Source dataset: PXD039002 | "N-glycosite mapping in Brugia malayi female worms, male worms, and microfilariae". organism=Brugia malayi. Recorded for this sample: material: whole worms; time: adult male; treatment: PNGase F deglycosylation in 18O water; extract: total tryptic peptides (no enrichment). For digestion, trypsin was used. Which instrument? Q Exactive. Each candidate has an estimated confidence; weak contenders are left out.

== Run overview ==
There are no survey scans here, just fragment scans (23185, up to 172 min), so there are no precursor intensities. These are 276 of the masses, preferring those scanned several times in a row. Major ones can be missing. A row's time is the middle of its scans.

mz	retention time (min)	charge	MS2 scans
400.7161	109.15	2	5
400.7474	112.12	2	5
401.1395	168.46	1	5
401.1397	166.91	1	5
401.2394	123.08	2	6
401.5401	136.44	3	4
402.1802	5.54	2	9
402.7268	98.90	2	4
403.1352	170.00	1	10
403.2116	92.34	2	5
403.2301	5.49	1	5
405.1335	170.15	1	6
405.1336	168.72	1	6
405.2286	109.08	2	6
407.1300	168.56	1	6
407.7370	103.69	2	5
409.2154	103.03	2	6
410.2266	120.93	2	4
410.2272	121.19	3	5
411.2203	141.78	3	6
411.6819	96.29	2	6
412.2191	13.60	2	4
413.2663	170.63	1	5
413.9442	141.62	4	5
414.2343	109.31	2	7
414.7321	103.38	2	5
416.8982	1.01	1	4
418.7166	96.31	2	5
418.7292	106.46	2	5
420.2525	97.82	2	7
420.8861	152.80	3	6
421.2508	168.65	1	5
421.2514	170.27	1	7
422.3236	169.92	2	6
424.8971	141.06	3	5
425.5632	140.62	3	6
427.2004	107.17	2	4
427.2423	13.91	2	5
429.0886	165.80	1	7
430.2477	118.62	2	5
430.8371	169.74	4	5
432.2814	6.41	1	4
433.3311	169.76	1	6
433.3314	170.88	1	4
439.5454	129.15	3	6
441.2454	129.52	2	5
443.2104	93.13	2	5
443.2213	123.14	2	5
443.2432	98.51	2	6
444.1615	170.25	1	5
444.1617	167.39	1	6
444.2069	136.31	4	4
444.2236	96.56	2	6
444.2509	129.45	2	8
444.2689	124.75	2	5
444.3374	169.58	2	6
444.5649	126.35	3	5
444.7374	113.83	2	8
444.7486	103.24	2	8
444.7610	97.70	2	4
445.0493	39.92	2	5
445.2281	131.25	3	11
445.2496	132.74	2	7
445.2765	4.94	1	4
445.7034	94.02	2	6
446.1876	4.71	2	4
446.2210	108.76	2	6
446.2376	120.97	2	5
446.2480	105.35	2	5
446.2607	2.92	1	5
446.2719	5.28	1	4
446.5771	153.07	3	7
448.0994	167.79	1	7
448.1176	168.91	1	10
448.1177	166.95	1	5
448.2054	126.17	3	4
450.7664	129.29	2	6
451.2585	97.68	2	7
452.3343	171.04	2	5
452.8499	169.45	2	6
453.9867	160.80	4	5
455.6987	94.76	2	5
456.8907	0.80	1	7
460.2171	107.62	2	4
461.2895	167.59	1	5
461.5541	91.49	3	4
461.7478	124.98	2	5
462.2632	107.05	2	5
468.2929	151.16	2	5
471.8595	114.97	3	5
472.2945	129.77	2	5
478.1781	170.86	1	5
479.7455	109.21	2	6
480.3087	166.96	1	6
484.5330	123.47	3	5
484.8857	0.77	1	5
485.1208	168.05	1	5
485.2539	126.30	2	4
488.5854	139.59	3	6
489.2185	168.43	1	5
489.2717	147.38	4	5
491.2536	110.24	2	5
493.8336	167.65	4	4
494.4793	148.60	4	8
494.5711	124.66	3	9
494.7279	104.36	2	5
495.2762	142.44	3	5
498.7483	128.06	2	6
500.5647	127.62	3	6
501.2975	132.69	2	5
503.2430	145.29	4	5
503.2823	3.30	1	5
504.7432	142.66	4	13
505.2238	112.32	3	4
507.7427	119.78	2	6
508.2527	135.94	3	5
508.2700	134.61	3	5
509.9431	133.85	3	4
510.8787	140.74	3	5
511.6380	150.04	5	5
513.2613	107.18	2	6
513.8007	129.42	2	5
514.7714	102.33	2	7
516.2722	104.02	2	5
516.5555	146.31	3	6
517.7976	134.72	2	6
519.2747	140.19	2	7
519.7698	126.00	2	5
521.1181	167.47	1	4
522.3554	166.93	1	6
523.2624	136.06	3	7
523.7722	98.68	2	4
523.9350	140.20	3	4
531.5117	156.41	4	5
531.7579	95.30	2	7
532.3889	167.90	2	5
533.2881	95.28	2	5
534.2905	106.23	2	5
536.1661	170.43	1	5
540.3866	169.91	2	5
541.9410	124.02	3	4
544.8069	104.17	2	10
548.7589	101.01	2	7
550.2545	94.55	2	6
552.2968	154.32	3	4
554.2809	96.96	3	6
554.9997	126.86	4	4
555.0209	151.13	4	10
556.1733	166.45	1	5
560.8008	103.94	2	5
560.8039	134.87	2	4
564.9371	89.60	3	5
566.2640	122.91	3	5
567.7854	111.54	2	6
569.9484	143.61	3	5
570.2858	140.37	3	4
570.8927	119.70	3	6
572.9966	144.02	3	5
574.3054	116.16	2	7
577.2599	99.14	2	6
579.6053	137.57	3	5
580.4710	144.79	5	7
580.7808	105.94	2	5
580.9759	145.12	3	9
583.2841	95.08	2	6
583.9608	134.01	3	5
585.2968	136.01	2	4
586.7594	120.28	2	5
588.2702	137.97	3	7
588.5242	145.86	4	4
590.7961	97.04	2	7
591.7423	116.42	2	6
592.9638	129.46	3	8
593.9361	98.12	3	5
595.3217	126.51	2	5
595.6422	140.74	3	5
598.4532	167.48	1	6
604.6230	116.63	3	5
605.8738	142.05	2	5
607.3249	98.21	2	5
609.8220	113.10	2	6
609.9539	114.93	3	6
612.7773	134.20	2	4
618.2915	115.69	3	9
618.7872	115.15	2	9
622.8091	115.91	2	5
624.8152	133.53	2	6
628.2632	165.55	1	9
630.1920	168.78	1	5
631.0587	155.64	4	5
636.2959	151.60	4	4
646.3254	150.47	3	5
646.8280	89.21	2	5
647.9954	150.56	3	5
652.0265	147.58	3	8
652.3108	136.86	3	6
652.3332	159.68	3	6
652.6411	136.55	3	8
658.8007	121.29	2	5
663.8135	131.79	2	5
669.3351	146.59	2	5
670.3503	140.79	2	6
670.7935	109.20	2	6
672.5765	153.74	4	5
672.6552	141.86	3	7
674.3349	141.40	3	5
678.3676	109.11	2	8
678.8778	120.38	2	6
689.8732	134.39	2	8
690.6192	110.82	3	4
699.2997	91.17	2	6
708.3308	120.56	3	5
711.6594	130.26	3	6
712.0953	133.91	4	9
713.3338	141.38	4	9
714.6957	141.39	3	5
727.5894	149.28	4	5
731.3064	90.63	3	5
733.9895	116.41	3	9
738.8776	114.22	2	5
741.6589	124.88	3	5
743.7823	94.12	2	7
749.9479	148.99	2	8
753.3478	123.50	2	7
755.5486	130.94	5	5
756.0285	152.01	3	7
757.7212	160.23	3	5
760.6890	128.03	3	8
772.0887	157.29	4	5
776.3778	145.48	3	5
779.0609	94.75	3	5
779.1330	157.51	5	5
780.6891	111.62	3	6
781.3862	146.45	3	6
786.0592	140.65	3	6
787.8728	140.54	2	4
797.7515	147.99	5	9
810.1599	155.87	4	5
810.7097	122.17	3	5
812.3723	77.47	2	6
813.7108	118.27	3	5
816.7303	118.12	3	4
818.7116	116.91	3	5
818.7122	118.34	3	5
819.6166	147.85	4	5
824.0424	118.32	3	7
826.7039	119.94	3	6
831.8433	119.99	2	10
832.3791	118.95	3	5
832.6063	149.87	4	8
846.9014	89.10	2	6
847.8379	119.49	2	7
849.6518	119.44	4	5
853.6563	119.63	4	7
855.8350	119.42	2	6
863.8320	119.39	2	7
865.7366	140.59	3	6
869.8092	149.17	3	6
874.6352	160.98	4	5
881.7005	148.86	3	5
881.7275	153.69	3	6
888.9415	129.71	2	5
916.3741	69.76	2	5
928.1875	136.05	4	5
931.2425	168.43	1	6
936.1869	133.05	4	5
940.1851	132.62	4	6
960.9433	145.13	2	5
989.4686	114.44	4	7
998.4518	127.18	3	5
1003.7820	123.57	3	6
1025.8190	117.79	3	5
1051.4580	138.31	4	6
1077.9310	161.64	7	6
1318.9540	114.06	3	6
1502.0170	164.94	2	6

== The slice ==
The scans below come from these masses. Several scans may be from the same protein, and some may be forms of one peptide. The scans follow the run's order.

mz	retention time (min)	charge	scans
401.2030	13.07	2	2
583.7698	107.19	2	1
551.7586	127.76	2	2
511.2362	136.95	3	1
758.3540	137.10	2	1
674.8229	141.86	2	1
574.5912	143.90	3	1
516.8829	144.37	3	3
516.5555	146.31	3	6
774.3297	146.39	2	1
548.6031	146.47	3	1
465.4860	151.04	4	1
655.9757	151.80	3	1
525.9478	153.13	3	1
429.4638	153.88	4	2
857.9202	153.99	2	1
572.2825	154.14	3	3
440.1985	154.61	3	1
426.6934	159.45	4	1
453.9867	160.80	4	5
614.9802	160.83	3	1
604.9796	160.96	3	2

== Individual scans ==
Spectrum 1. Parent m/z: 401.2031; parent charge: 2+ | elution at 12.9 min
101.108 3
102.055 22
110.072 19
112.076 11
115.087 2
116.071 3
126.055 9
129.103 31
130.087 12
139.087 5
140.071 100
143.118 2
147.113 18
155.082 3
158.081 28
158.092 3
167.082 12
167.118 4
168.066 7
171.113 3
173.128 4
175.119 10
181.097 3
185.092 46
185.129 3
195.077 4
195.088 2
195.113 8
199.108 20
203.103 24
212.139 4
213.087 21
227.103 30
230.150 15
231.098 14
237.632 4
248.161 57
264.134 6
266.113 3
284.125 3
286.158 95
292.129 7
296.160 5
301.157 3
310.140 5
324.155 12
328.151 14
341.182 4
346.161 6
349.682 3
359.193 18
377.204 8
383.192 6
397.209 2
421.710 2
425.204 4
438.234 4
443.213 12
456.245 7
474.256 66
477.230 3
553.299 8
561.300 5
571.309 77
Match: ETPPETK
Estimated probability: 0.95
Fragment ions:
- 101.108: immonium K
- 102.055: a1
- 129.103: y1-18
- 130.087: y1-17
- 147.113: y1
- 167.118: internal PP-28
- 171.113: internal TP-28
- 181.097: internal TP-18
- 195.113: internal PP
- 199.108: internal TP
- 203.103: a2
- 213.087: b2-18
- 227.103: internal PE
- 230.150: y2-18
- 231.098: b2
- 237.632: y4^2
- 248.161: y2
- 286.158: y5^2
- 296.160: internal TPP
- 310.140: b3-18
- 324.155: internal PPE
- 328.151: b3
- 359.193: y3-18
- 377.204: y3
- 397.209: a4
- 425.204: b4
- 456.245: y4-18
- 474.256: y4
- 553.299: y5-18
- 571.309: y5

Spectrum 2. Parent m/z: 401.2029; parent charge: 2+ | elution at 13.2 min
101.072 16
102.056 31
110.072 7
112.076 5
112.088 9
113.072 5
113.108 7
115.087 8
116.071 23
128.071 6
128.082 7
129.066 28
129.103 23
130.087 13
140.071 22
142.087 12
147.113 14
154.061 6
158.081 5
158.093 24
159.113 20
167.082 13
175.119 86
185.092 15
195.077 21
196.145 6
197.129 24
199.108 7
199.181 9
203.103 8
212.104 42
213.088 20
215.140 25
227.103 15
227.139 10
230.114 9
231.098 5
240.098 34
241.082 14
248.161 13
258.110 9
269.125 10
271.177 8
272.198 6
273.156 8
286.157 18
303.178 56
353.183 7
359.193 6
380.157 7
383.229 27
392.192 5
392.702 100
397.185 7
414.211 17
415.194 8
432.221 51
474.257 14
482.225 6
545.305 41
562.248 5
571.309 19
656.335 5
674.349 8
The same precursor as scan 1 and at about the same time. Recurring here: scan 1's b2, y1, y2, y4, y5 and y5^2.
Match: ETPPETK
Estimated probability: 0.90
Fragment ions:
- 102.056: a1
- 129.103: y1-18
- 130.087: y1-17
- 147.113: y1
- 203.103: a2
- 213.088: b2-18
- 231.098: b2
- 248.161: y2
- 286.157: y5^2
- 359.193: y3-18
- 474.257: y4
- 571.309: y5

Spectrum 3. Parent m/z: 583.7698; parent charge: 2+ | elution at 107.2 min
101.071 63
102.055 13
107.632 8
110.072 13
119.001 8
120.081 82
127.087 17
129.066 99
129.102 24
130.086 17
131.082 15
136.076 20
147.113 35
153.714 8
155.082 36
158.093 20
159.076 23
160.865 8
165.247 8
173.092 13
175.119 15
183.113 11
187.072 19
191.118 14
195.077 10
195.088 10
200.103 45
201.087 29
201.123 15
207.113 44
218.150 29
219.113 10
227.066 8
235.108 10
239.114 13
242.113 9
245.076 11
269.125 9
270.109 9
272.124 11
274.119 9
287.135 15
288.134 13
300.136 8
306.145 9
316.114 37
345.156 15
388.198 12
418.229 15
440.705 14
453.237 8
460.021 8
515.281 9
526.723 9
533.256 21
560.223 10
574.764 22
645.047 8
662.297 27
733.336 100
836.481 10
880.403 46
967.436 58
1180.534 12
Match: GAASFAEDAEAK
Estimated probability: 0.99
Fragment ions:
- 101.071: a2
- 102.055: immonium E
- 120.081: immonium F
- 129.066: b2
- 129.102: y1-18
- 130.086: y1-17
- 131.082: internal AS-28
- 147.113: y1
- 159.076: internal AS
- 173.092: internal AE-28
- 187.072: internal DA
- 191.118: internal FA-28
- 200.103: b3
- 201.087: internal AE
- 201.123: y2-17
- 207.113: internal SF-28
- 218.150: y2
- 219.113: internal FA
- 227.066: internal ED-18
- 235.108: internal SF
- 245.076: internal ED
- 269.125: b4-18
- 272.124: internal AEA
- 287.135: b4
- 288.134: internal ASF-18
- 306.145: internal ASF
- 316.114: internal AED
- 418.229: y4
- 440.705: y8^2
- 533.256: y5
- 574.764: precursor-18^2
- 662.297: y6
- 733.336: y7
- 880.403: y8
- 967.436: y9

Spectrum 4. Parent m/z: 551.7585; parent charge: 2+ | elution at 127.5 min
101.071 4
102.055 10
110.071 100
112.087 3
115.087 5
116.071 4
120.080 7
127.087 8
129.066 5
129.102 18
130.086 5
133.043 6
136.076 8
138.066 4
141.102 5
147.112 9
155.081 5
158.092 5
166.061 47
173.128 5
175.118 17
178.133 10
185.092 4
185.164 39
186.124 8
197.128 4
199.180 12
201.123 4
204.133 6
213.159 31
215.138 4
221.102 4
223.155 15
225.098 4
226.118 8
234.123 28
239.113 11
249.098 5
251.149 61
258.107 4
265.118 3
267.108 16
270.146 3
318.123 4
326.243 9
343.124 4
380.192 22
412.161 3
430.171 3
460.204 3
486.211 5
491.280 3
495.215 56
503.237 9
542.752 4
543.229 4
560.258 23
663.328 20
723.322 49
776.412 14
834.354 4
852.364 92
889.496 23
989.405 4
Match: IHEYGPAC(+57.02)R
Estimated probability: 0.99
Fragment ions:
- 102.055: immonium E
- 110.071: immonium H
- 112.087: immonium R-17
- 127.087: internal GP-28
- 133.043: immonium C(cam)
- 136.076: immonium Y
- 155.081: internal GP
- 158.092: y1-17
- 175.118: y1
- 223.155: a2
- 226.118: internal GPA
- 239.113: internal HE-28
- 249.098: internal HE-18
- 251.149: b2
- 267.108: internal HE
- 318.123: y2-17
- 380.192: b3
- 412.161: internal HEY-18
- 430.171: internal HEY
- 486.211: y4-17
- 495.215: y8^2
- 503.237: y4
- 542.752: precursor-18^2
- 543.229: y5-17
- 560.258: y5
- 723.322: y6
- 834.354: y7-18
- 852.364: y7

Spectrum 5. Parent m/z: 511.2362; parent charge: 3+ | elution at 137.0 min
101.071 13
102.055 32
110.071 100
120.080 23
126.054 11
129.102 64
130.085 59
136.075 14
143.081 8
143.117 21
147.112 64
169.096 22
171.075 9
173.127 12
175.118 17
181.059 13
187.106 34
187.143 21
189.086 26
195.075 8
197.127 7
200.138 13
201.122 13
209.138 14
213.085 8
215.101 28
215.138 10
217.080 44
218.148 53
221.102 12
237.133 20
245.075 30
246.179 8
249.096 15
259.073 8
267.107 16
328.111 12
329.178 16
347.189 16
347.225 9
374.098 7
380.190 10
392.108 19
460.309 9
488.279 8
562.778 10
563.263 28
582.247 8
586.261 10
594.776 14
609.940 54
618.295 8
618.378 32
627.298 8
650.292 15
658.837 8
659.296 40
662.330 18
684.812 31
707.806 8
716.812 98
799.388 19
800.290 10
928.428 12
Match: VDEM(+15.99)LEHVTDEAK
Estimated probability: 0.99
Fragment ions:
- 102.055: immonium E
- 110.071: immonium H
- 129.102: y1-18
- 130.085: y1-17
- 147.112: y1
- 187.106: a2
- 189.086: internal TD-28
- 200.138: y2-18
- 201.122: y2-17
- 209.138: internal HV-28
- 215.101: b2
- 217.080: internal TD
- 218.148: y2
- 237.133: internal HV
- 245.075: internal DE
- 249.096: internal EH-18
- 267.107: internal EH
- 329.178: y3-18
- 347.189: y3
- 374.098: internal DEM(+15.99)-18
- 380.190: internal LEH
- 392.108: internal DEM(+15.99)
- 562.778: y10-64^2
- 563.263: y5
- 594.776: y10^2
- 627.298: y11-64^2
- 650.292: y11-18^2
- 659.296: y11^2
- 662.330: y6
- 684.812: y12-64^2
- 707.806: y12-18^2
- 716.812: y12^2
- 799.388: y7
- 928.428: y8

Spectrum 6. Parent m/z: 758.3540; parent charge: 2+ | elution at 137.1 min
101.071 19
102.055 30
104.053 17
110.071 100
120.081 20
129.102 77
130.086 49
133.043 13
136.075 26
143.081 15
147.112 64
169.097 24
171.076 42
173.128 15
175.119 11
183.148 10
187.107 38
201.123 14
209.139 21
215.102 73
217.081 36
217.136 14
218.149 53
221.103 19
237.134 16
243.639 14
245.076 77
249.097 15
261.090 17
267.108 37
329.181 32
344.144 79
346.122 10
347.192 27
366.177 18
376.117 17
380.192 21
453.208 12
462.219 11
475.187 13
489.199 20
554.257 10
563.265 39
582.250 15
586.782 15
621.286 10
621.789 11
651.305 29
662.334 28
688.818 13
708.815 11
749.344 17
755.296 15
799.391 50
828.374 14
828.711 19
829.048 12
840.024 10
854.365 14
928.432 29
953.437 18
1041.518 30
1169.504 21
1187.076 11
Relative to scan 5, the neutral mass is about 15.99 Da lighter. The peaks in common include that scan's b2, y1, y2, y3, y5, y6, y7 and y8. Moved by the same mass, divided by the ion's charge: that scan's y10^2 to 586.782, y11^2 to 651.305, y12^2 to 708.815.
Match: VDEMLEHVTDEAK
Estimated probability: 0.99
Fragment ions:
- 102.055: immonium E
- 104.053: immonium M
- 110.071: immonium H
- 129.102: y1-18
- 130.086: y1-17
- 147.112: y1
- 187.107: a2
- 201.123: y2-17
- 209.139: internal HV-28
- 215.102: b2
- 217.081: internal TD
- 218.149: y2
- 237.134: internal HV
- 245.076: internal DE
- 249.097: internal EH-18
- 261.090: internal EM
- 267.108: internal EH
- 329.181: y3-18
- 344.144: b3
- 346.122: internal TDE
- 347.192: y3
- 366.177: internal EHV
- 376.117: internal DEM
- 380.192: internal LEH
- 453.208: internal HVTD
- 462.219: y4
- 475.187: b4
- 489.199: internal DEML
- 563.265: y5
- 586.782: y10^2
- 651.305: y11^2
- 662.334: y6
- 708.815: y12^2
- 749.344: precursor-18^2
- 799.391: y7
- 854.365: b7
- 928.432: y8
- 953.437: b8
- 1041.518: y9
- 1169.504: b10

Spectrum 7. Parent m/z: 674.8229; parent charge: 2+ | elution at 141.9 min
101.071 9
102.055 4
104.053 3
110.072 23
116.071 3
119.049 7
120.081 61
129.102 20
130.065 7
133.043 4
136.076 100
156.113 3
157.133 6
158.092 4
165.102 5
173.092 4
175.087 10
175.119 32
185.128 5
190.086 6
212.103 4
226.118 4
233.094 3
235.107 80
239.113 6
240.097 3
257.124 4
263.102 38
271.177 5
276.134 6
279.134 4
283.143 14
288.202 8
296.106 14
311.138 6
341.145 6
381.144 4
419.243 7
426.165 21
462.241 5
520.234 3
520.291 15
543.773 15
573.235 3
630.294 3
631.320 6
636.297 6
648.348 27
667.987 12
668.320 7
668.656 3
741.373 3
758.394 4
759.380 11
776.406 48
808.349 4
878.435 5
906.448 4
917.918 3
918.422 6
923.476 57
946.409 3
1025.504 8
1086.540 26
Match: DFYFQQTMLR
Estimated probability: 0.99
Fragment ions:
- 101.071: immonium Q
- 104.053: immonium M
- 120.081: immonium F
- 136.076: immonium Y
- 158.092: y1-17
- 175.119: y1
- 233.094: internal TM
- 235.107: a2
- 257.124: internal QQ
- 263.102: b2
- 271.177: y2-17
- 276.134: internal FQ
- 283.143: internal FY-28
- 288.202: y2
- 311.138: internal FY
- 419.243: y3
- 426.165: b3
- 462.241: y7^2
- 520.291: y4
- 543.773: y8^2
- 573.235: b4
- 631.320: y5-17
- 648.348: y5
- 758.394: y6-18
- 759.380: y6-17
- 776.406: y6
- 906.448: y7-17
- 923.476: y7
- 1086.540: y8

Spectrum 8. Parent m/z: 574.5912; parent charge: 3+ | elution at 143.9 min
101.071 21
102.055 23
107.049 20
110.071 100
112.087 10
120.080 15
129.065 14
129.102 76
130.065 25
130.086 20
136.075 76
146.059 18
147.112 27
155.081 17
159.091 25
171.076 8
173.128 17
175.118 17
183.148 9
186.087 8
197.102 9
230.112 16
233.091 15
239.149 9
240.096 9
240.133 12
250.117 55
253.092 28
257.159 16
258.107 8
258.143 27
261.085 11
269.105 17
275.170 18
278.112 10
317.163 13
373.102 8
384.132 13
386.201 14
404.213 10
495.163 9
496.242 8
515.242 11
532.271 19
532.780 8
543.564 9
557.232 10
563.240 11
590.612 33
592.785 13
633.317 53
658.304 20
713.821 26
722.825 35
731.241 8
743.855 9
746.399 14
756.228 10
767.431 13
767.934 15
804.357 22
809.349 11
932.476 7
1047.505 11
Match: NYEMHDWLTQEQK
Estimated probability: 0.99
Fragment ions:
- 101.071: immonium Q
- 102.055: immonium E
- 110.071: immonium H
- 129.102: y1-18
- 130.086: y1-17
- 136.075: immonium Y
- 147.112: y1
- 159.091: immonium W
- 230.112: internal TQ
- 240.096: internal QE-18
- 250.117: a2
- 253.092: internal HD
- 257.159: y2-18
- 258.107: internal QE
- 258.143: y2-17
- 261.085: b2-17
- 269.105: internal MH
- 275.170: y2
- 278.112: b2
- 317.163: y5^2
- 384.132: internal MHD
- 386.201: y3-18
- 404.213: y3
- 515.242: y4-17
- 532.271: y4
- 592.785: y9^2
- 633.317: y5
- 658.304: y10^2
- 713.821: y11-18^2
- 722.825: y11^2
- 746.399: y6
- 804.357: y12^2
- 932.476: y7
- 1047.505: y8

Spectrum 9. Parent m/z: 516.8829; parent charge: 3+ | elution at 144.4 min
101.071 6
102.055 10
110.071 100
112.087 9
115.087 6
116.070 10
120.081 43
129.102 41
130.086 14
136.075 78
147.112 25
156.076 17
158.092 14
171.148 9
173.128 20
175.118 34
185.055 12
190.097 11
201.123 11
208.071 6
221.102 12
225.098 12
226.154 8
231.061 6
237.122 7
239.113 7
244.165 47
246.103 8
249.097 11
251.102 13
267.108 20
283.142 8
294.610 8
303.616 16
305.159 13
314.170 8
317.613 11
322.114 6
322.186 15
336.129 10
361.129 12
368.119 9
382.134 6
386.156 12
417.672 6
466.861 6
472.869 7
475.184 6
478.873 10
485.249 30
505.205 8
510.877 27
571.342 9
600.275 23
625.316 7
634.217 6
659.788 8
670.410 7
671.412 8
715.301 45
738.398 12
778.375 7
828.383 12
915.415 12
Match: DN(+0.98)HEHSLDDYFR
Estimated probability: 0.95
Fragment ions:
- 102.055: immonium E
- 110.071: immonium H
- 112.087: immonium R-17
- 120.081: immonium F
- 136.075: immonium Y
- 158.092: y1-17
- 173.128: internal SL-28
- 175.118: y1
- 201.123: internal SL
- 225.098: internal HS
- 231.061: b2
- 239.113: internal HE-28
- 249.097: internal HE-18
- 267.108: internal HE
- 305.159: y2-17
- 317.613: b5^2
- 322.186: y2
- 361.129: b6^2
- 368.119: b3
- 382.134: internal N(+0.98)HE
- 417.672: b7^2
- 475.184: b8^2
- 485.249: y3
- 510.877: precursor-18^3
- 600.275: y4
- 634.217: b5
- 659.788: y10^2
- 715.301: y5
- 828.383: y6
- 915.415: y7

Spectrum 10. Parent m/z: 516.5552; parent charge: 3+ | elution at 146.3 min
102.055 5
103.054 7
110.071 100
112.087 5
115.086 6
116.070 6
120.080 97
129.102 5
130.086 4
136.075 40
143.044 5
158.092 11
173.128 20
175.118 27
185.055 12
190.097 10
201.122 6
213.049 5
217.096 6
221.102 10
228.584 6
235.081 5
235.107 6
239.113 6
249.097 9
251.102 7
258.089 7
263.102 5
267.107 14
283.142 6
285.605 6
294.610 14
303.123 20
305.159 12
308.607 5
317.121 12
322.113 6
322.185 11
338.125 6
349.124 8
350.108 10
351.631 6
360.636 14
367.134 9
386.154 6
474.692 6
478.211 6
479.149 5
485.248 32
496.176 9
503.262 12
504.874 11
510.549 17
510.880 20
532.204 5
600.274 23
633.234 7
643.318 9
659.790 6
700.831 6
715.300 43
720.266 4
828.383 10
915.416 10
Relative to scan 9, this peptide measures about 0.98 Da lighter. Recurring here: that scan's y1, y2, y3, y4, y5, y6, y7 and y10^2. Shifted by that mass, divided by the ion's charge: scan 9's b3 to 367.134, b5 to 633.234, b5^2 to 317.121, b6^2 to 360.636, b8^2 to 474.692.
Match: DNHEHSLDDYFR
Estimated probability: 0.99
Fragment ions:
- 102.055: immonium E
- 110.071: immonium H
- 112.087: immonium R-17
- 120.080: immonium F
- 136.075: immonium Y
- 158.092: y1-17
- 173.128: internal SL-28
- 175.118: y1
- 201.122: internal SL
- 213.049: b2-17
- 239.113: internal HE-28
- 249.097: internal HE-18
- 267.107: internal HE
- 305.159: y2-17
- 308.607: b5-17^2
- 317.121: b5^2
- 322.185: y2
- 349.124: b3-18
- 350.108: b3-17
- 351.631: b6-18^2
- 360.636: b6^2
- 367.134: b3
- 474.692: b8^2
- 478.211: y11^3
- 479.149: b4-17
- 485.248: y3
- 496.176: b4
- 510.549: precursor-18^3
- 510.880: precursor-17^3
- 532.204: b9^2
- 600.274: y4
- 633.234: b5
- 659.790: y10^2
- 715.300: y5
- 720.266: b6
- 828.383: y6
- 915.416: y7

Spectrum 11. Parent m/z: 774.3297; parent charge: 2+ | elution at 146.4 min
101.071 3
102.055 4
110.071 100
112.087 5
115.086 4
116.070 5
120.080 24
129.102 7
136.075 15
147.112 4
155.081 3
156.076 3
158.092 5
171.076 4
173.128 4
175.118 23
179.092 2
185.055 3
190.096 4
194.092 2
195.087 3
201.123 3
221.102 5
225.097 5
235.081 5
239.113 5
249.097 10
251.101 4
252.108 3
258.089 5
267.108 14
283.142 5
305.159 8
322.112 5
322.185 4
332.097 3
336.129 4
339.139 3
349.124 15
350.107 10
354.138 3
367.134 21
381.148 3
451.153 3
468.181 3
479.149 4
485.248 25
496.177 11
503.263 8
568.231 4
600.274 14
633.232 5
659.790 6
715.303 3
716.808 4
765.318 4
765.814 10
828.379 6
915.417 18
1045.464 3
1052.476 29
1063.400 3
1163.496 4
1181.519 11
The same neutral mass as scan 10, in a different charge state and at about the same time. The peaks in common include scan 10's y1, y2, y3, y4, y5, y6, y7 and y10^2.
Match: DNHEHSLDDYFR
Estimated probability: 0.99
Fragment ions:
- 102.055: immonium E
- 110.071: immonium H
- 112.087: immonium R-17
- 120.080: immonium F
- 136.075: immonium Y
- 158.092: y1-17
- 173.128: internal SL-28
- 175.118: y1
- 201.123: internal SL
- 225.097: internal HS
- 239.113: internal HE-28
- 249.097: internal HE-18
- 252.108: internal NH
- 267.108: internal HE
- 305.159: y2-17
- 322.185: y2
- 336.129: internal EHS-18
- 339.139: a3
- 349.124: b3-18
- 350.107: b3-17
- 354.138: internal EHS
- 367.134: b3
- 381.148: internal NHE
- 468.181: a4
- 479.149: b4-17
- 485.248: y3
- 496.177: b4
- 600.274: y4
- 633.232: b5
- 659.790: y10^2
- 715.303: y5
- 716.808: y11^2
- 765.318: precursor-18^2
- 765.814: precursor-17^2
- 828.379: y6
- 915.417: y7
- 1052.476: y8
- 1063.400: b9
- 1163.496: y9-18
- 1181.519: y9

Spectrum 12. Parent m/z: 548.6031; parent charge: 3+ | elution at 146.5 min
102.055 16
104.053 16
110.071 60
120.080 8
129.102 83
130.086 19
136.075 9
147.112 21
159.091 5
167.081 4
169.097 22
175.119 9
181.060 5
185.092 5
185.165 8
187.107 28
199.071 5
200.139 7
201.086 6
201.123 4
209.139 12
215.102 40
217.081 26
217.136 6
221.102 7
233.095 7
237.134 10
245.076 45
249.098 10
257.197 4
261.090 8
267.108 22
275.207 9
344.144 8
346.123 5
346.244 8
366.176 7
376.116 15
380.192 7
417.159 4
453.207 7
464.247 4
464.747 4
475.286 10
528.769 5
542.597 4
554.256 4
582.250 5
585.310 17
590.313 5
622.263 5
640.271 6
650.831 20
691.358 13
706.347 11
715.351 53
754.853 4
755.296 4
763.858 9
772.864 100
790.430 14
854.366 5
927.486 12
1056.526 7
Relative to scan 6, this peptide measures about 128.09 Da heavier. Recurring here: that scan's b2, b3, b7 and y1. Shifted by that mass: scan 6's y2 to 346.244 (y3 here), y3 to 475.286 (y4 here), y4 to 590.313 (y5 here), y5 to 691.358 (y6 here), y6 to 790.430 (y7 here).
Match: VDEMLEHVTDEAKK
Estimated probability: 0.99
Fragment ions:
- 102.055: immonium E
- 104.053: immonium M
- 110.071: immonium H
- 129.102: y1-18
- 130.086: y1-17
- 147.112: y1
- 187.107: a2
- 199.071: internal TD-18
- 200.139: internal AK
- 201.086: internal EA
- 201.123: internal VT
- 209.139: internal HV-28
- 215.102: b2
- 217.081: internal TD
- 233.095: internal EM-28
- 237.134: internal HV
- 245.076: internal DE
- 249.098: internal EH-18
- 257.197: y2-18
- 261.090: internal EM
- 267.108: internal EH
- 275.207: y2
- 344.144: b3
- 346.123: internal TDE
- 346.244: y3
- 366.176: internal EHV
- 376.116: internal DEM
- 380.192: internal LEH
- 417.159: internal TDEA
- 453.207: internal HVTD
- 464.247: y8^2
- 464.747: y8^2 iso1
- 475.286: y4
- 528.769: y9^2
- 542.597: precursor-18^3
- 585.310: y10^2
- 590.313: y5
- 650.831: y11^2
- 691.358: y6
- 706.347: y12-18^2
- 715.351: y12^2
- 763.858: y13-18^2
- 772.864: y13^2
- 790.430: y7
- 854.366: b7
- 927.486: y8
- 1056.526: y9

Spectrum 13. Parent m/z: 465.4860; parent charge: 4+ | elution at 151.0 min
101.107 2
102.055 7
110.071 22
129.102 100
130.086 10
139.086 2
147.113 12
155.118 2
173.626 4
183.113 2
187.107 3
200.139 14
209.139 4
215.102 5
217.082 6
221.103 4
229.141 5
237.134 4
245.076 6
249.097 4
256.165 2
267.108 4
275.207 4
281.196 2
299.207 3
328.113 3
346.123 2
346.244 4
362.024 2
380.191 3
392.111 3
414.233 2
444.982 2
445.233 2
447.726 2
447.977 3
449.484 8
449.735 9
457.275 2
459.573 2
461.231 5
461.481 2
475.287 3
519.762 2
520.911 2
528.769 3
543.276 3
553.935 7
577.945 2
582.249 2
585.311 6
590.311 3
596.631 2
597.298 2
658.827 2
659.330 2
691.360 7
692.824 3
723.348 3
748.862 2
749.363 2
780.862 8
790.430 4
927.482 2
Against scan 12, the neutral mass is about 215.13 Da heavier. Shared peaks include scan 12's y3, y4, y5, y6, y7, y8, y9^2 and y10^2.
Match: AKVDEM(+15.99)LEHVTDEAKK
Estimated probability: 0.99
Fragment ions:
- 101.107: immonium K
- 102.055: immonium E
- 110.071: immonium H
- 129.102: y1-18
- 130.086: y1-17
- 147.113: y1
- 173.626: y3^2
- 183.113: b2-17
- 187.107: internal VD-28
- 200.139: b2
- 209.139: internal HV-28
- 215.102: internal VD
- 217.082: internal TD
- 229.141: y4-18^2
- 237.134: internal HV
- 245.076: internal DE
- 249.097: internal EH-18
- 267.108: internal EH
- 275.207: y2
- 281.196: b3-18
- 299.207: b3
- 328.113: internal TDE-18
- 346.123: internal TDE
- 346.244: y3
- 380.191: internal LEH
- 392.111: internal DEM(+15.99)
- 414.233: b4
- 447.726: y15^4
- 447.977: y15^4 iso1
- 449.484: precursor-64^4
- 449.735: precursor-64^4 iso1
- 457.275: y4-18
- 461.231: precursor-17^4
- 461.481: precursor-17^4 iso1
- 475.287: y4
- 519.762: y9-18^2
- 520.911: y13^3
- 528.769: y9^2
- 543.276: b5
- 553.935: y14^3
- 585.311: y10^2
- 590.311: y5
- 596.631: y15^3
- 658.827: y11^2
- 659.330: y11^2 iso1
- 691.360: y6
- 692.824: b12^2
- 723.348: y12^2
- 748.862: y13-64^2
- 749.363: y13-64^2 iso1
- 780.862: y13^2
- 790.430: y7
- 927.482: y8

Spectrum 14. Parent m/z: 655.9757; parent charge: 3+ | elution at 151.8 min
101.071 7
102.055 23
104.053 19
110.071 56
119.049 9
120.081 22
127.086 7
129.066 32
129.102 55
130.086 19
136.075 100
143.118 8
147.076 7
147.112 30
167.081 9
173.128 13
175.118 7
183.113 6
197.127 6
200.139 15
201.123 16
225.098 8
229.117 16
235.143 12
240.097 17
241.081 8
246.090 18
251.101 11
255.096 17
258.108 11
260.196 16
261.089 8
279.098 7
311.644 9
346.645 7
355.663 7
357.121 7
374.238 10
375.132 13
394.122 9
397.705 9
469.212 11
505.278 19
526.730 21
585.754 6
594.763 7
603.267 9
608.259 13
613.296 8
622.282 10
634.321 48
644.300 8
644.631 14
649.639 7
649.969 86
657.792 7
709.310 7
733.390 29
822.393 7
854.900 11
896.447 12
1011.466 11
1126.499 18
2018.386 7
Match: EQKN(+0.98)HSLDDYVEMNLK picked at isotope +2
Estimated probability: 0.90
Fragment ions:
- 101.071: immonium Q
- 102.055: a1
- 104.053: immonium M
- 110.071: immonium H
- 129.102: y1-18
- 130.086: y1-17
- 136.075: immonium Y
- 147.112: y1
- 173.128: internal SL-28
- 183.113: internal SL-18
- 201.123: internal SL
- 225.098: internal HS
- 229.117: internal LD
- 240.097: b2-18
- 241.081: b2-17
- 246.090: internal MN
- 251.101: internal DY-28
- 258.108: b2
- 260.196: y2
- 261.089: internal EM
- 279.098: internal DY
- 357.121: internal EMN-18
- 374.238: y3
- 375.132: internal EMN
- 394.122: internal DDY
- 505.278: y4
- 634.321: y5
- 733.390: y6
- 896.447: y7
- 1126.499: y9

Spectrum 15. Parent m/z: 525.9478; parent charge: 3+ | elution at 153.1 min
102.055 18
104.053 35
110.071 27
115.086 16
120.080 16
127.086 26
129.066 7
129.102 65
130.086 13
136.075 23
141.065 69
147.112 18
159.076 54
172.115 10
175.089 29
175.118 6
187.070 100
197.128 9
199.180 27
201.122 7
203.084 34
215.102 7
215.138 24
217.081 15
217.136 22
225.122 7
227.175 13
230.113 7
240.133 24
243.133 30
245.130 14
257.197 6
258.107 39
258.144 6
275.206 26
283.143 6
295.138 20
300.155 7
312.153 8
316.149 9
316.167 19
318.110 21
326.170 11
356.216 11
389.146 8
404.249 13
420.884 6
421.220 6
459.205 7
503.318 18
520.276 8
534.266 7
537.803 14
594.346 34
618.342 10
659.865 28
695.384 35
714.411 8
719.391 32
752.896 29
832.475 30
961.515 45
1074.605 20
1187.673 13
Match: ADAMLIEITDVEKK
Estimated probability: 0.99
Fragment ions:
- 102.055: immonium E
- 104.053: immonium M
- 129.102: y1-18
- 130.086: y1-17
- 147.112: y1
- 159.076: a2
- 175.089: internal AM-28
- 187.070: b2
- 197.128: internal IT-18
- 199.180: internal LI-28
- 203.084: internal AM
- 215.102: internal DV
- 215.138: internal IT
- 217.081: internal TD
- 217.136: internal ML-28
- 225.122: internal IE-18
- 227.175: internal LI
- 230.113: a3
- 240.133: internal EK-18
- 243.133: internal IE
- 245.130: internal ML
- 257.197: y2-18
- 258.107: b3
- 258.144: internal EK
- 275.206: y2
- 316.149: internal TDV
- 316.167: internal AML
- 318.110: internal DAM
- 356.216: internal LIE
- 389.146: b4
- 404.249: y3
- 459.205: internal EITD
- 503.318: y4
- 520.276: precursor-17^3
- 537.803: y9^2
- 594.346: y10^2
- 618.342: y5
- 659.865: y11^2
- 695.384: y12^2
- 719.391: y6
- 752.896: y13^2
- 832.475: y7
- 961.515: y8
- 1074.605: y9
- 1187.673: y10

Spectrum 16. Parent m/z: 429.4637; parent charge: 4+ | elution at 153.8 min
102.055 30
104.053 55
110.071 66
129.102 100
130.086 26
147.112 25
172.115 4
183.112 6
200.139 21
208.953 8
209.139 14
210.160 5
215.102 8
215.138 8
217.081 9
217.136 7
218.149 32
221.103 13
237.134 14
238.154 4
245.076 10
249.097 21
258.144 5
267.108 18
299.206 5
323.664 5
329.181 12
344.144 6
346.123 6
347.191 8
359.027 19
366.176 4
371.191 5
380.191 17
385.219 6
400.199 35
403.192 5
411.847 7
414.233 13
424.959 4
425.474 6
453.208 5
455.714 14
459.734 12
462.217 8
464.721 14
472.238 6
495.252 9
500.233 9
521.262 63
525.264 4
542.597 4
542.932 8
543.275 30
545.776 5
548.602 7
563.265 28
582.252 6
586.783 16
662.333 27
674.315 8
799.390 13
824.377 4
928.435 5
Compared with scan 6, this peptide measures about 199.13 Da heavier. Shared peaks include that scan's y2, y3, y4, y5, y6, y7, y8 and y10^2. Shifted by that mass: that scan's b2 to 414.233 (b4 here), b3 to 543.275 (b5 here), b4 to 674.315 (b6 here).
Match: AKVDEMLEHVTDEAK
Estimated probability: 0.99
Fragment ions:
- 102.055: immonium E
- 104.053: immonium M
- 110.071: immonium H
- 129.102: y1-18
- 130.086: y1-17
- 147.112: y1
- 183.112: b2-17
- 200.139: b2
- 209.139: internal HV-28
- 215.102: internal VD
- 217.081: internal TD
- 218.149: y2
- 237.134: internal HV
- 245.076: internal DE
- 249.097: internal EH-18
- 267.108: internal EH
- 299.206: b3
- 329.181: y3-18
- 344.144: internal VDE
- 346.123: internal TDE
- 347.191: y3
- 366.176: internal EHV
- 380.191: internal LEH
- 400.199: y7^2
- 414.233: b4
- 424.959: precursor-18^4
- 453.208: internal HVTD
- 455.714: y8-18^2
- 462.217: y4
- 464.721: y8^2
- 472.238: internal KVDE
- 521.262: y9^2
- 525.264: b5-18
- 543.275: b5
- 548.602: y14^3
- 563.265: y5
- 586.783: y10^2
- 662.333: y6
- 674.315: b6
- 799.390: y7
- 928.435: y8

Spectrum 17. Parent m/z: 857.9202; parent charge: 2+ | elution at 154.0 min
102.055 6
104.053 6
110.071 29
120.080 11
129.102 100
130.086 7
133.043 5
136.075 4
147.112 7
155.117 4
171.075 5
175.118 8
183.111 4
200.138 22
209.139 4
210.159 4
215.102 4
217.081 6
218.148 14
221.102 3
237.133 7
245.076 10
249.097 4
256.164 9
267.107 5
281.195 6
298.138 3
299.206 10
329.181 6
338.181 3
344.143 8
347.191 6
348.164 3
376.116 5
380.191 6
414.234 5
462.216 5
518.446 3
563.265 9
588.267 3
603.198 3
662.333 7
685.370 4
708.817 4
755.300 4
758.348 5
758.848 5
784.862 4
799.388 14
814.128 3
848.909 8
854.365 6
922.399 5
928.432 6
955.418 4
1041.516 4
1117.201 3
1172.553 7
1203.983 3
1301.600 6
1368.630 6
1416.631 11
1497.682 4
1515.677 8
Same neutral mass as scan 16, at another charge and at about the same time. Shared peaks include that scan's y1, y2, y3, y4, y5, y6, y7 and y8.
Match: AKVDEMLEHVTDEAK
Estimated probability: 0.99
Fragment ions:
- 102.055: immonium E
- 104.053: immonium M
- 110.071: immonium H
- 129.102: y1-18
- 130.086: y1-17
- 147.112: y1
- 183.111: b2-17
- 200.138: b2
- 209.139: internal HV-28
- 215.102: internal VD
- 217.081: internal TD
- 218.148: y2
- 237.133: internal HV
- 245.076: internal DE
- 249.097: internal EH-18
- 267.107: internal EH
- 281.195: b3-18
- 299.206: b3
- 329.181: y3-18
- 338.181: internal HVT
- 344.143: internal VDE
- 347.191: y3
- 376.116: internal DEM
- 380.191: internal LEH
- 414.234: b4
- 462.216: y4
- 563.265: y5
- 662.333: y6
- 708.817: y12^2
- 758.348: y13^2
- 758.848: y13^2 iso1
- 784.862: b14^2
- 799.388: y7
- 848.909: precursor-18^2
- 928.432: y8
- 1041.516: y9
- 1172.553: y10
- 1301.600: y11
- 1368.630: b12
- 1416.631: y12
- 1497.682: b13

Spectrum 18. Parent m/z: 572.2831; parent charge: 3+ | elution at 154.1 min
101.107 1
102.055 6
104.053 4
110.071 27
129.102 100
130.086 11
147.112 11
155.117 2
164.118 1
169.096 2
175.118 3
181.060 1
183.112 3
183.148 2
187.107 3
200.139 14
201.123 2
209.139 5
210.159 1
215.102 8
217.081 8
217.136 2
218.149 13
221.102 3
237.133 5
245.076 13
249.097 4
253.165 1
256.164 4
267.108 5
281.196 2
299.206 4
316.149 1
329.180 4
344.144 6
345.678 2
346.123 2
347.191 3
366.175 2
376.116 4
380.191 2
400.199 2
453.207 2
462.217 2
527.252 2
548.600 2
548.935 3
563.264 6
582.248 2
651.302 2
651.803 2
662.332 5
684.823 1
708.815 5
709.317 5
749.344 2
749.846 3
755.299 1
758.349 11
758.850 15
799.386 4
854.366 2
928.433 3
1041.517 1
Same neutral mass as scan 17, in a different charge state and at about the same time. The peaks in common include that scan's y4, y5, y6, y7, y8, y9, y12^2 and y13^2.
Match: AKVDEMLEHVTDEAK
Estimated probability: 0.99
Fragment ions:
- 101.107: immonium K
- 102.055: immonium E
- 104.053: immonium M
- 110.071: immonium H
- 129.102: y1-18
- 130.086: y1-17
- 147.112: y1
- 183.112: b2-17
- 200.139: b2
- 201.123: y2-17
- 218.149: y2
- 281.196: b3-18
- 299.206: b3
- 316.149: internal VTD
- 329.180: y3-18
- 344.144: internal VDE
- 346.123: internal TDE
- 347.191: y3
- 366.175: internal EHV
- 376.116: internal DEM
- 380.191: internal LEH
- 400.199: y7^2
- 453.207: internal HVTD
- 462.217: y4
- 527.252: b9^2
- 548.600: y14^3
- 548.935: y14^3 iso1
- 563.264: y5
- 651.302: y11^2
- 651.803: y11^2 iso1
- 662.332: y6
- 684.823: b12^2
- 708.815: y12^2
- 709.317: y12^2 iso1
- 749.344: b13^2
- 749.846: b13^2 iso1
- 758.349: y13^2
- 758.850: y13^2 iso1
- 799.386: y7
- 928.433: y8
- 1041.517: y9

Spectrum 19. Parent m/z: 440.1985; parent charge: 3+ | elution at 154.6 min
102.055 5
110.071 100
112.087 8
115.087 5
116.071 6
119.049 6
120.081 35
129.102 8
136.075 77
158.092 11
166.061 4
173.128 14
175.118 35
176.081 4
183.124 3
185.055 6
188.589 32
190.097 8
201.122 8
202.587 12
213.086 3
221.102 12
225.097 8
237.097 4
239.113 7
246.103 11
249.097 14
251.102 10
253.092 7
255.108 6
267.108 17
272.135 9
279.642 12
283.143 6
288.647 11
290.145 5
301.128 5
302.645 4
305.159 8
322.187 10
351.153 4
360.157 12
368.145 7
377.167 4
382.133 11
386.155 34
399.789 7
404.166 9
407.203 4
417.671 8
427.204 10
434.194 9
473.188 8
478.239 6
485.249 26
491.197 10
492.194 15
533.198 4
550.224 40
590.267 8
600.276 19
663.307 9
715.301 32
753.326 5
Compared with scan 10, this peptide measures about 229.07 Da lighter. Shared peaks include that scan's y1, y2, y3, y4 and y5. Shifted by that mass, divided by the ion's charge: that scan's b4 to 267.108 (b2 here), b5 to 404.166 (b3 here), b5^2 to 202.587 (b3^2 here), b6 to 491.197 (b4 here), b6^2 to 246.103 (b4^2 here).
Match: HEHSLDDYFR
Estimated probability: 0.99
Fragment ions:
- 102.055: immonium E
- 110.071: immonium H
- 112.087: immonium R-17
- 120.081: immonium F
- 136.075: immonium Y
- 158.092: y1-17
- 173.128: internal SL-28
- 175.118: y1
- 201.122: internal SL
- 202.587: b3^2
- 225.097: internal HS
- 237.097: b4-18^2
- 239.113: a2
- 246.103: b4^2
- 249.097: b2-18
- 267.108: b2
- 302.645: b5^2
- 305.159: y2-17
- 322.187: y2
- 351.153: b6-18^2
- 360.157: b6^2
- 386.155: b3-18
- 404.166: b3
- 417.671: b7^2
- 434.194: precursor-18^3
- 473.188: b4-18
- 485.249: y3
- 491.197: b4
- 600.276: y4
- 715.301: y5

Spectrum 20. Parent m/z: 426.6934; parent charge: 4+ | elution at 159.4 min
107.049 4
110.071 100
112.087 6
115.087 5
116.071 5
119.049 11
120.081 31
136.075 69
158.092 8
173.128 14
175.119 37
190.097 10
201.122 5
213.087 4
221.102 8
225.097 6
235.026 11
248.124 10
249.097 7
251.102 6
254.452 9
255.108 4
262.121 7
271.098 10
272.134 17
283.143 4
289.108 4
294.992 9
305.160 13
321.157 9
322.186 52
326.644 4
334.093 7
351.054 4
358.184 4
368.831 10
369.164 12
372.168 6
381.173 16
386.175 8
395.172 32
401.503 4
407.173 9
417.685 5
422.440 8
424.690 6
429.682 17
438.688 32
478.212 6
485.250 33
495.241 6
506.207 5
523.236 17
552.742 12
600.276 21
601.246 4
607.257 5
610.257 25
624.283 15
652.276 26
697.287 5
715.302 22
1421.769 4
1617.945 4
Compared with scan 11, the neutral mass is about 156.10 Da heavier. Recurring here: scan 11's y1, y2, y3, y4 and y5. Moved by the same mass: scan 11's b3 to 523.236 (b4 here), b4 to 652.276 (b5 here).
Match: RDNHEHSLDDYFR
Estimated probability: 0.99
Fragment ions:
- 110.071: immonium H
- 112.087: immonium R-17
- 120.081: immonium F
- 136.075: immonium Y
- 158.092: y1-17
- 173.128: internal SL-28
- 175.119: y1
- 201.122: internal SL
- 225.097: internal HS
- 255.108: b2-17
- 262.121: b4^2
- 272.134: b2
- 305.160: y2-17
- 322.186: y2
- 326.644: b5^2
- 358.184: a3
- 368.831: b9^3
- 369.164: b9^3 iso1
- 386.175: b3
- 395.172: b6^2
- 407.173: b10^3
- 422.440: precursor-17^4
- 429.682: b7-18^2
- 438.688: b7^2
- 478.212: y11^3
- 485.250: y3
- 495.241: a4
- 506.207: b4-17
- 523.236: b4
- 552.742: b9^2
- 600.276: y4
- 601.246: b10-18^2
- 610.257: b10^2
- 624.283: a5
- 652.276: b5
- 697.287: y5-18
- 715.302: y5

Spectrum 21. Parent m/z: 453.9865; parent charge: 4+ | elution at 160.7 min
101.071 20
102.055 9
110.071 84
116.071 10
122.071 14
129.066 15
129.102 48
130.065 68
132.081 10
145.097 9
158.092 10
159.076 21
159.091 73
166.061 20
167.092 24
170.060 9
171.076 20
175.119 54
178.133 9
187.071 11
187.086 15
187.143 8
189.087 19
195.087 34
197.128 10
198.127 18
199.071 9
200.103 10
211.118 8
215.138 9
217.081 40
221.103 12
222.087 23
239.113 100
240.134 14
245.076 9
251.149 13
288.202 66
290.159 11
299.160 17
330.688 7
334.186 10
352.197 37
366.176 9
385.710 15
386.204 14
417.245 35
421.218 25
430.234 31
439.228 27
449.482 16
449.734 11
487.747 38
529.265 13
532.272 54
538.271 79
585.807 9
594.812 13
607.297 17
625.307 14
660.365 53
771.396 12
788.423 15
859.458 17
Match: THLSWLTDAQKDEIR
Estimated probability: 0.99
Fragment ions:
- 101.071: immonium Q
- 102.055: immonium E
- 110.071: immonium H
- 158.092: y1-17
- 159.076: internal DA-28
- 159.091: immonium W
- 175.119: y1
- 187.071: internal DA
- 187.143: internal LT-28
- 189.087: internal TD-28
- 197.128: internal LT-18
- 199.071: internal TD-18
- 200.103: internal AQ
- 211.118: a2
- 215.138: internal LT
- 217.081: internal TD
- 221.103: b2-18
- 239.113: b2
- 245.076: internal DE
- 251.149: internal HL
- 288.202: y2
- 330.688: y5^2
- 334.186: b3-18
- 352.197: b3
- 385.710: y6-18^2
- 386.204: y6-17^2
- 417.245: y3
- 421.218: b4-18
- 430.234: y7^2
- 439.228: b4
- 449.482: precursor-18^4
- 449.734: precursor-18^4 iso1
- 487.747: y8^2
- 529.265: y9-18^2
- 532.272: y4
- 538.271: y9^2
- 585.807: y10-18^2
- 594.812: y10^2
- 607.297: b5-18
- 625.307: b5
- 660.365: y5
- 771.396: y6-17
- 788.423: y6
- 859.458: y7

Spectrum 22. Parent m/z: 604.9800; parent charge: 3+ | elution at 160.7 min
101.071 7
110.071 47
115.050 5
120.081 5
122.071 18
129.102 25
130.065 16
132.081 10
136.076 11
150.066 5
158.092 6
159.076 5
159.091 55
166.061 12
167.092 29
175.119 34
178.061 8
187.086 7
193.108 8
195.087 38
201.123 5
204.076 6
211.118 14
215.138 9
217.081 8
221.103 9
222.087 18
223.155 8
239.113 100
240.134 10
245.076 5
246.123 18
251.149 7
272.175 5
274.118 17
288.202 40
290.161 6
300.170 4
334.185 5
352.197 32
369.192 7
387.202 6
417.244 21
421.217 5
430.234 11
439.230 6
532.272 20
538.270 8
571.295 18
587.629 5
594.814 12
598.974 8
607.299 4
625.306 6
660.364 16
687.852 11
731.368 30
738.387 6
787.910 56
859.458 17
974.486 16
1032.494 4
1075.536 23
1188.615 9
Same neutral mass as scan 21, at another charge and at about the same time. Shared peaks include scan 21's y2, y3, y4, y5, y7, y7^2, y9^2 and y10^2.
Match: THLSWLTDAQKDEIR
Estimated probability: 0.99
Fragment ions:
- 101.071: immonium Q
- 110.071: immonium H
- 158.092: y1-17
- 159.091: immonium W
- 175.119: y1
- 201.123: internal LS
- 211.118: a2
- 215.138: internal LT
- 217.081: internal TD
- 221.103: b2-18
- 223.155: internal HL-28
- 239.113: b2
- 245.076: internal DE
- 246.123: internal SW-28
- 251.149: internal HL
- 272.175: internal WL-28
- 274.118: internal SW
- 288.202: y2
- 300.170: internal WL
- 334.185: b3-18
- 352.197: b3
- 369.192: internal LSW-18
- 387.202: internal LSW
- 417.244: y3
- 421.217: b4-18
- 430.234: y7^2
- 439.230: b4
- 532.272: y4
- 538.270: y9^2
- 571.295: y14^3
- 594.814: y10^2
- 598.974: precursor-18^3
- 607.299: b5-18
- 625.306: b5
- 660.364: y5
- 687.852: y11^2
- 731.368: y12^2
- 738.387: b6
- 787.910: y13^2
- 859.458: y7
- 974.486: y8
- 1075.536: y9
- 1188.615: y10

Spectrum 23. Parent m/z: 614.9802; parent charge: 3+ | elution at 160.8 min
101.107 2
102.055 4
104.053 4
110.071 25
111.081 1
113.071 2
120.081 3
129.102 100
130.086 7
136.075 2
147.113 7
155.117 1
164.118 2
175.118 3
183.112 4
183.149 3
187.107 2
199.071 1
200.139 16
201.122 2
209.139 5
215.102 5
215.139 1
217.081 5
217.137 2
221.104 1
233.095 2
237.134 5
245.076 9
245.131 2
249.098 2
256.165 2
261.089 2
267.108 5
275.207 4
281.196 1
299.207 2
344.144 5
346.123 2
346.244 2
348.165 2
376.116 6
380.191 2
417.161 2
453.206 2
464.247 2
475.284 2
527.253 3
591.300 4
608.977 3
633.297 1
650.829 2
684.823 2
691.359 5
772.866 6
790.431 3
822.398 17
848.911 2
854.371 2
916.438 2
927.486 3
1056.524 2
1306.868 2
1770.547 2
Relative to scan 13, the neutral mass is about 16.00 Da lighter. Shared peaks include scan 13's b3, y1, y2, y3, y4, y6, y7 and y8. Moved by the same mass, divided by the ion's charge: that scan's b12^2 to 684.823, y11^2 to 650.829, y13^2 to 772.866, y15^3 to 591.300.
Match: AKVDEMLEHVTDEAKK
Estimated probability: 0.99
Fragment ions:
- 101.107: immonium K
- 102.055: immonium E
- 104.053: immonium M
- 110.071: immonium H
- 129.102: y1-18
- 130.086: y1-17
- 147.113: y1
- 183.112: b2-17
- 200.139: b2
- 275.207: y2
- 281.196: b3-18
- 299.207: b3
- 344.144: internal VDE
- 346.123: internal TDE
- 346.244: y3
- 376.116: internal DEM
- 380.191: internal LEH
- 417.161: internal TDEA
- 453.206: internal HVTD
- 464.247: y8^2
- 475.284: y4
- 527.253: b9^2
- 591.300: y15^3
- 608.977: precursor-18^3
- 650.829: y11^2
- 684.823: b12^2
- 691.359: y6
- 772.866: y13^2
- 790.431: y7
- 822.398: y14^2
- 848.911: b15^2
- 916.438: b8
- 927.486: y8
- 1056.524: y9

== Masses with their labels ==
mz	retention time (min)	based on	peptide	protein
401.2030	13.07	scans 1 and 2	ETPPETK	Lactoylglutathione lyase (A0A0K0JY22)
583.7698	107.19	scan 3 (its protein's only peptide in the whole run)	GAASFAEDAEAK	Bm12853 (A0A0I9N7W9) (rests on one peptide)
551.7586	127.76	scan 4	IHEYGPAC(+57.02)R	Bma-npa-1
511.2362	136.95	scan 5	VDEM(+15.99)LEHVTDEAK	Bma-npa-1
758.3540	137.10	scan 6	VDEMLEHVTDEAK	Bma-npa-1
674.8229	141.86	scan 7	DFYFQQTMLR	Lactoylglutathione lyase (A0A0K0JY22)
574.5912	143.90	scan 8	NYEMHDWLTQEQK	Bma-npa-1
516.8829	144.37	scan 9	DN(+0.98)HEHSLDDYFR	Bma-npa-1
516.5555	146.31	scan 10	DNHEHSLDDYFR	Bma-npa-1
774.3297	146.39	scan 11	DNHEHSLDDYFR	Bma-npa-1
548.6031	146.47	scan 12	VDEMLEHVTDEAKK	Bma-npa-1
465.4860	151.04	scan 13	AKVDEM(+15.99)LEHVTDEAKK	Bma-npa-1
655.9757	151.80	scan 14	EQKN(+0.98)HSLDDYVEMNLK picked at isotope +2	Bma-npa-1
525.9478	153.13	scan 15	ADAMLIEITDVEKK	Bma-npa-1
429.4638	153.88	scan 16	AKVDEMLEHVTDEAK	Bma-npa-1
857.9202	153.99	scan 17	AKVDEMLEHVTDEAK	Bma-npa-1
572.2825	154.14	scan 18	AKVDEMLEHVTDEAK	Bma-npa-1
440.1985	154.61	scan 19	HEHSLDDYFR	Bma-npa-1
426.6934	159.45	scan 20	RDNHEHSLDDYFR	Bma-npa-1
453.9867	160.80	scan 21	THLSWLTDAQKDEIR	Bma-npa-1
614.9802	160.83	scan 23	AKVDEMLEHVTDEAKK	Bma-npa-1
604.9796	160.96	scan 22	THLSWLTDAQKDEIR	Bma-npa-1

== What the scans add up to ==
- Scans 1, 2 and 7: 2 peptides of Lactoylglutathione lyase (Bm9083, A0A0K0JY22). These scans cover residues 101-117 of its 259 residues.
- Scans 4, 5, 6, 8, 9, 10, 11, 12, 13, 14, 15, 16, 17, 18, 19, 20, 21, 22 and 23: 12 peptides of Polyprotein allergen nematode domain-containing protein (Bma-npa-1, A0A4E9FPK7). These scans cover residues 75-87, 615-642, 712-727, 730-738, 2864-2879 and 2962-2975 of its 3265 residues.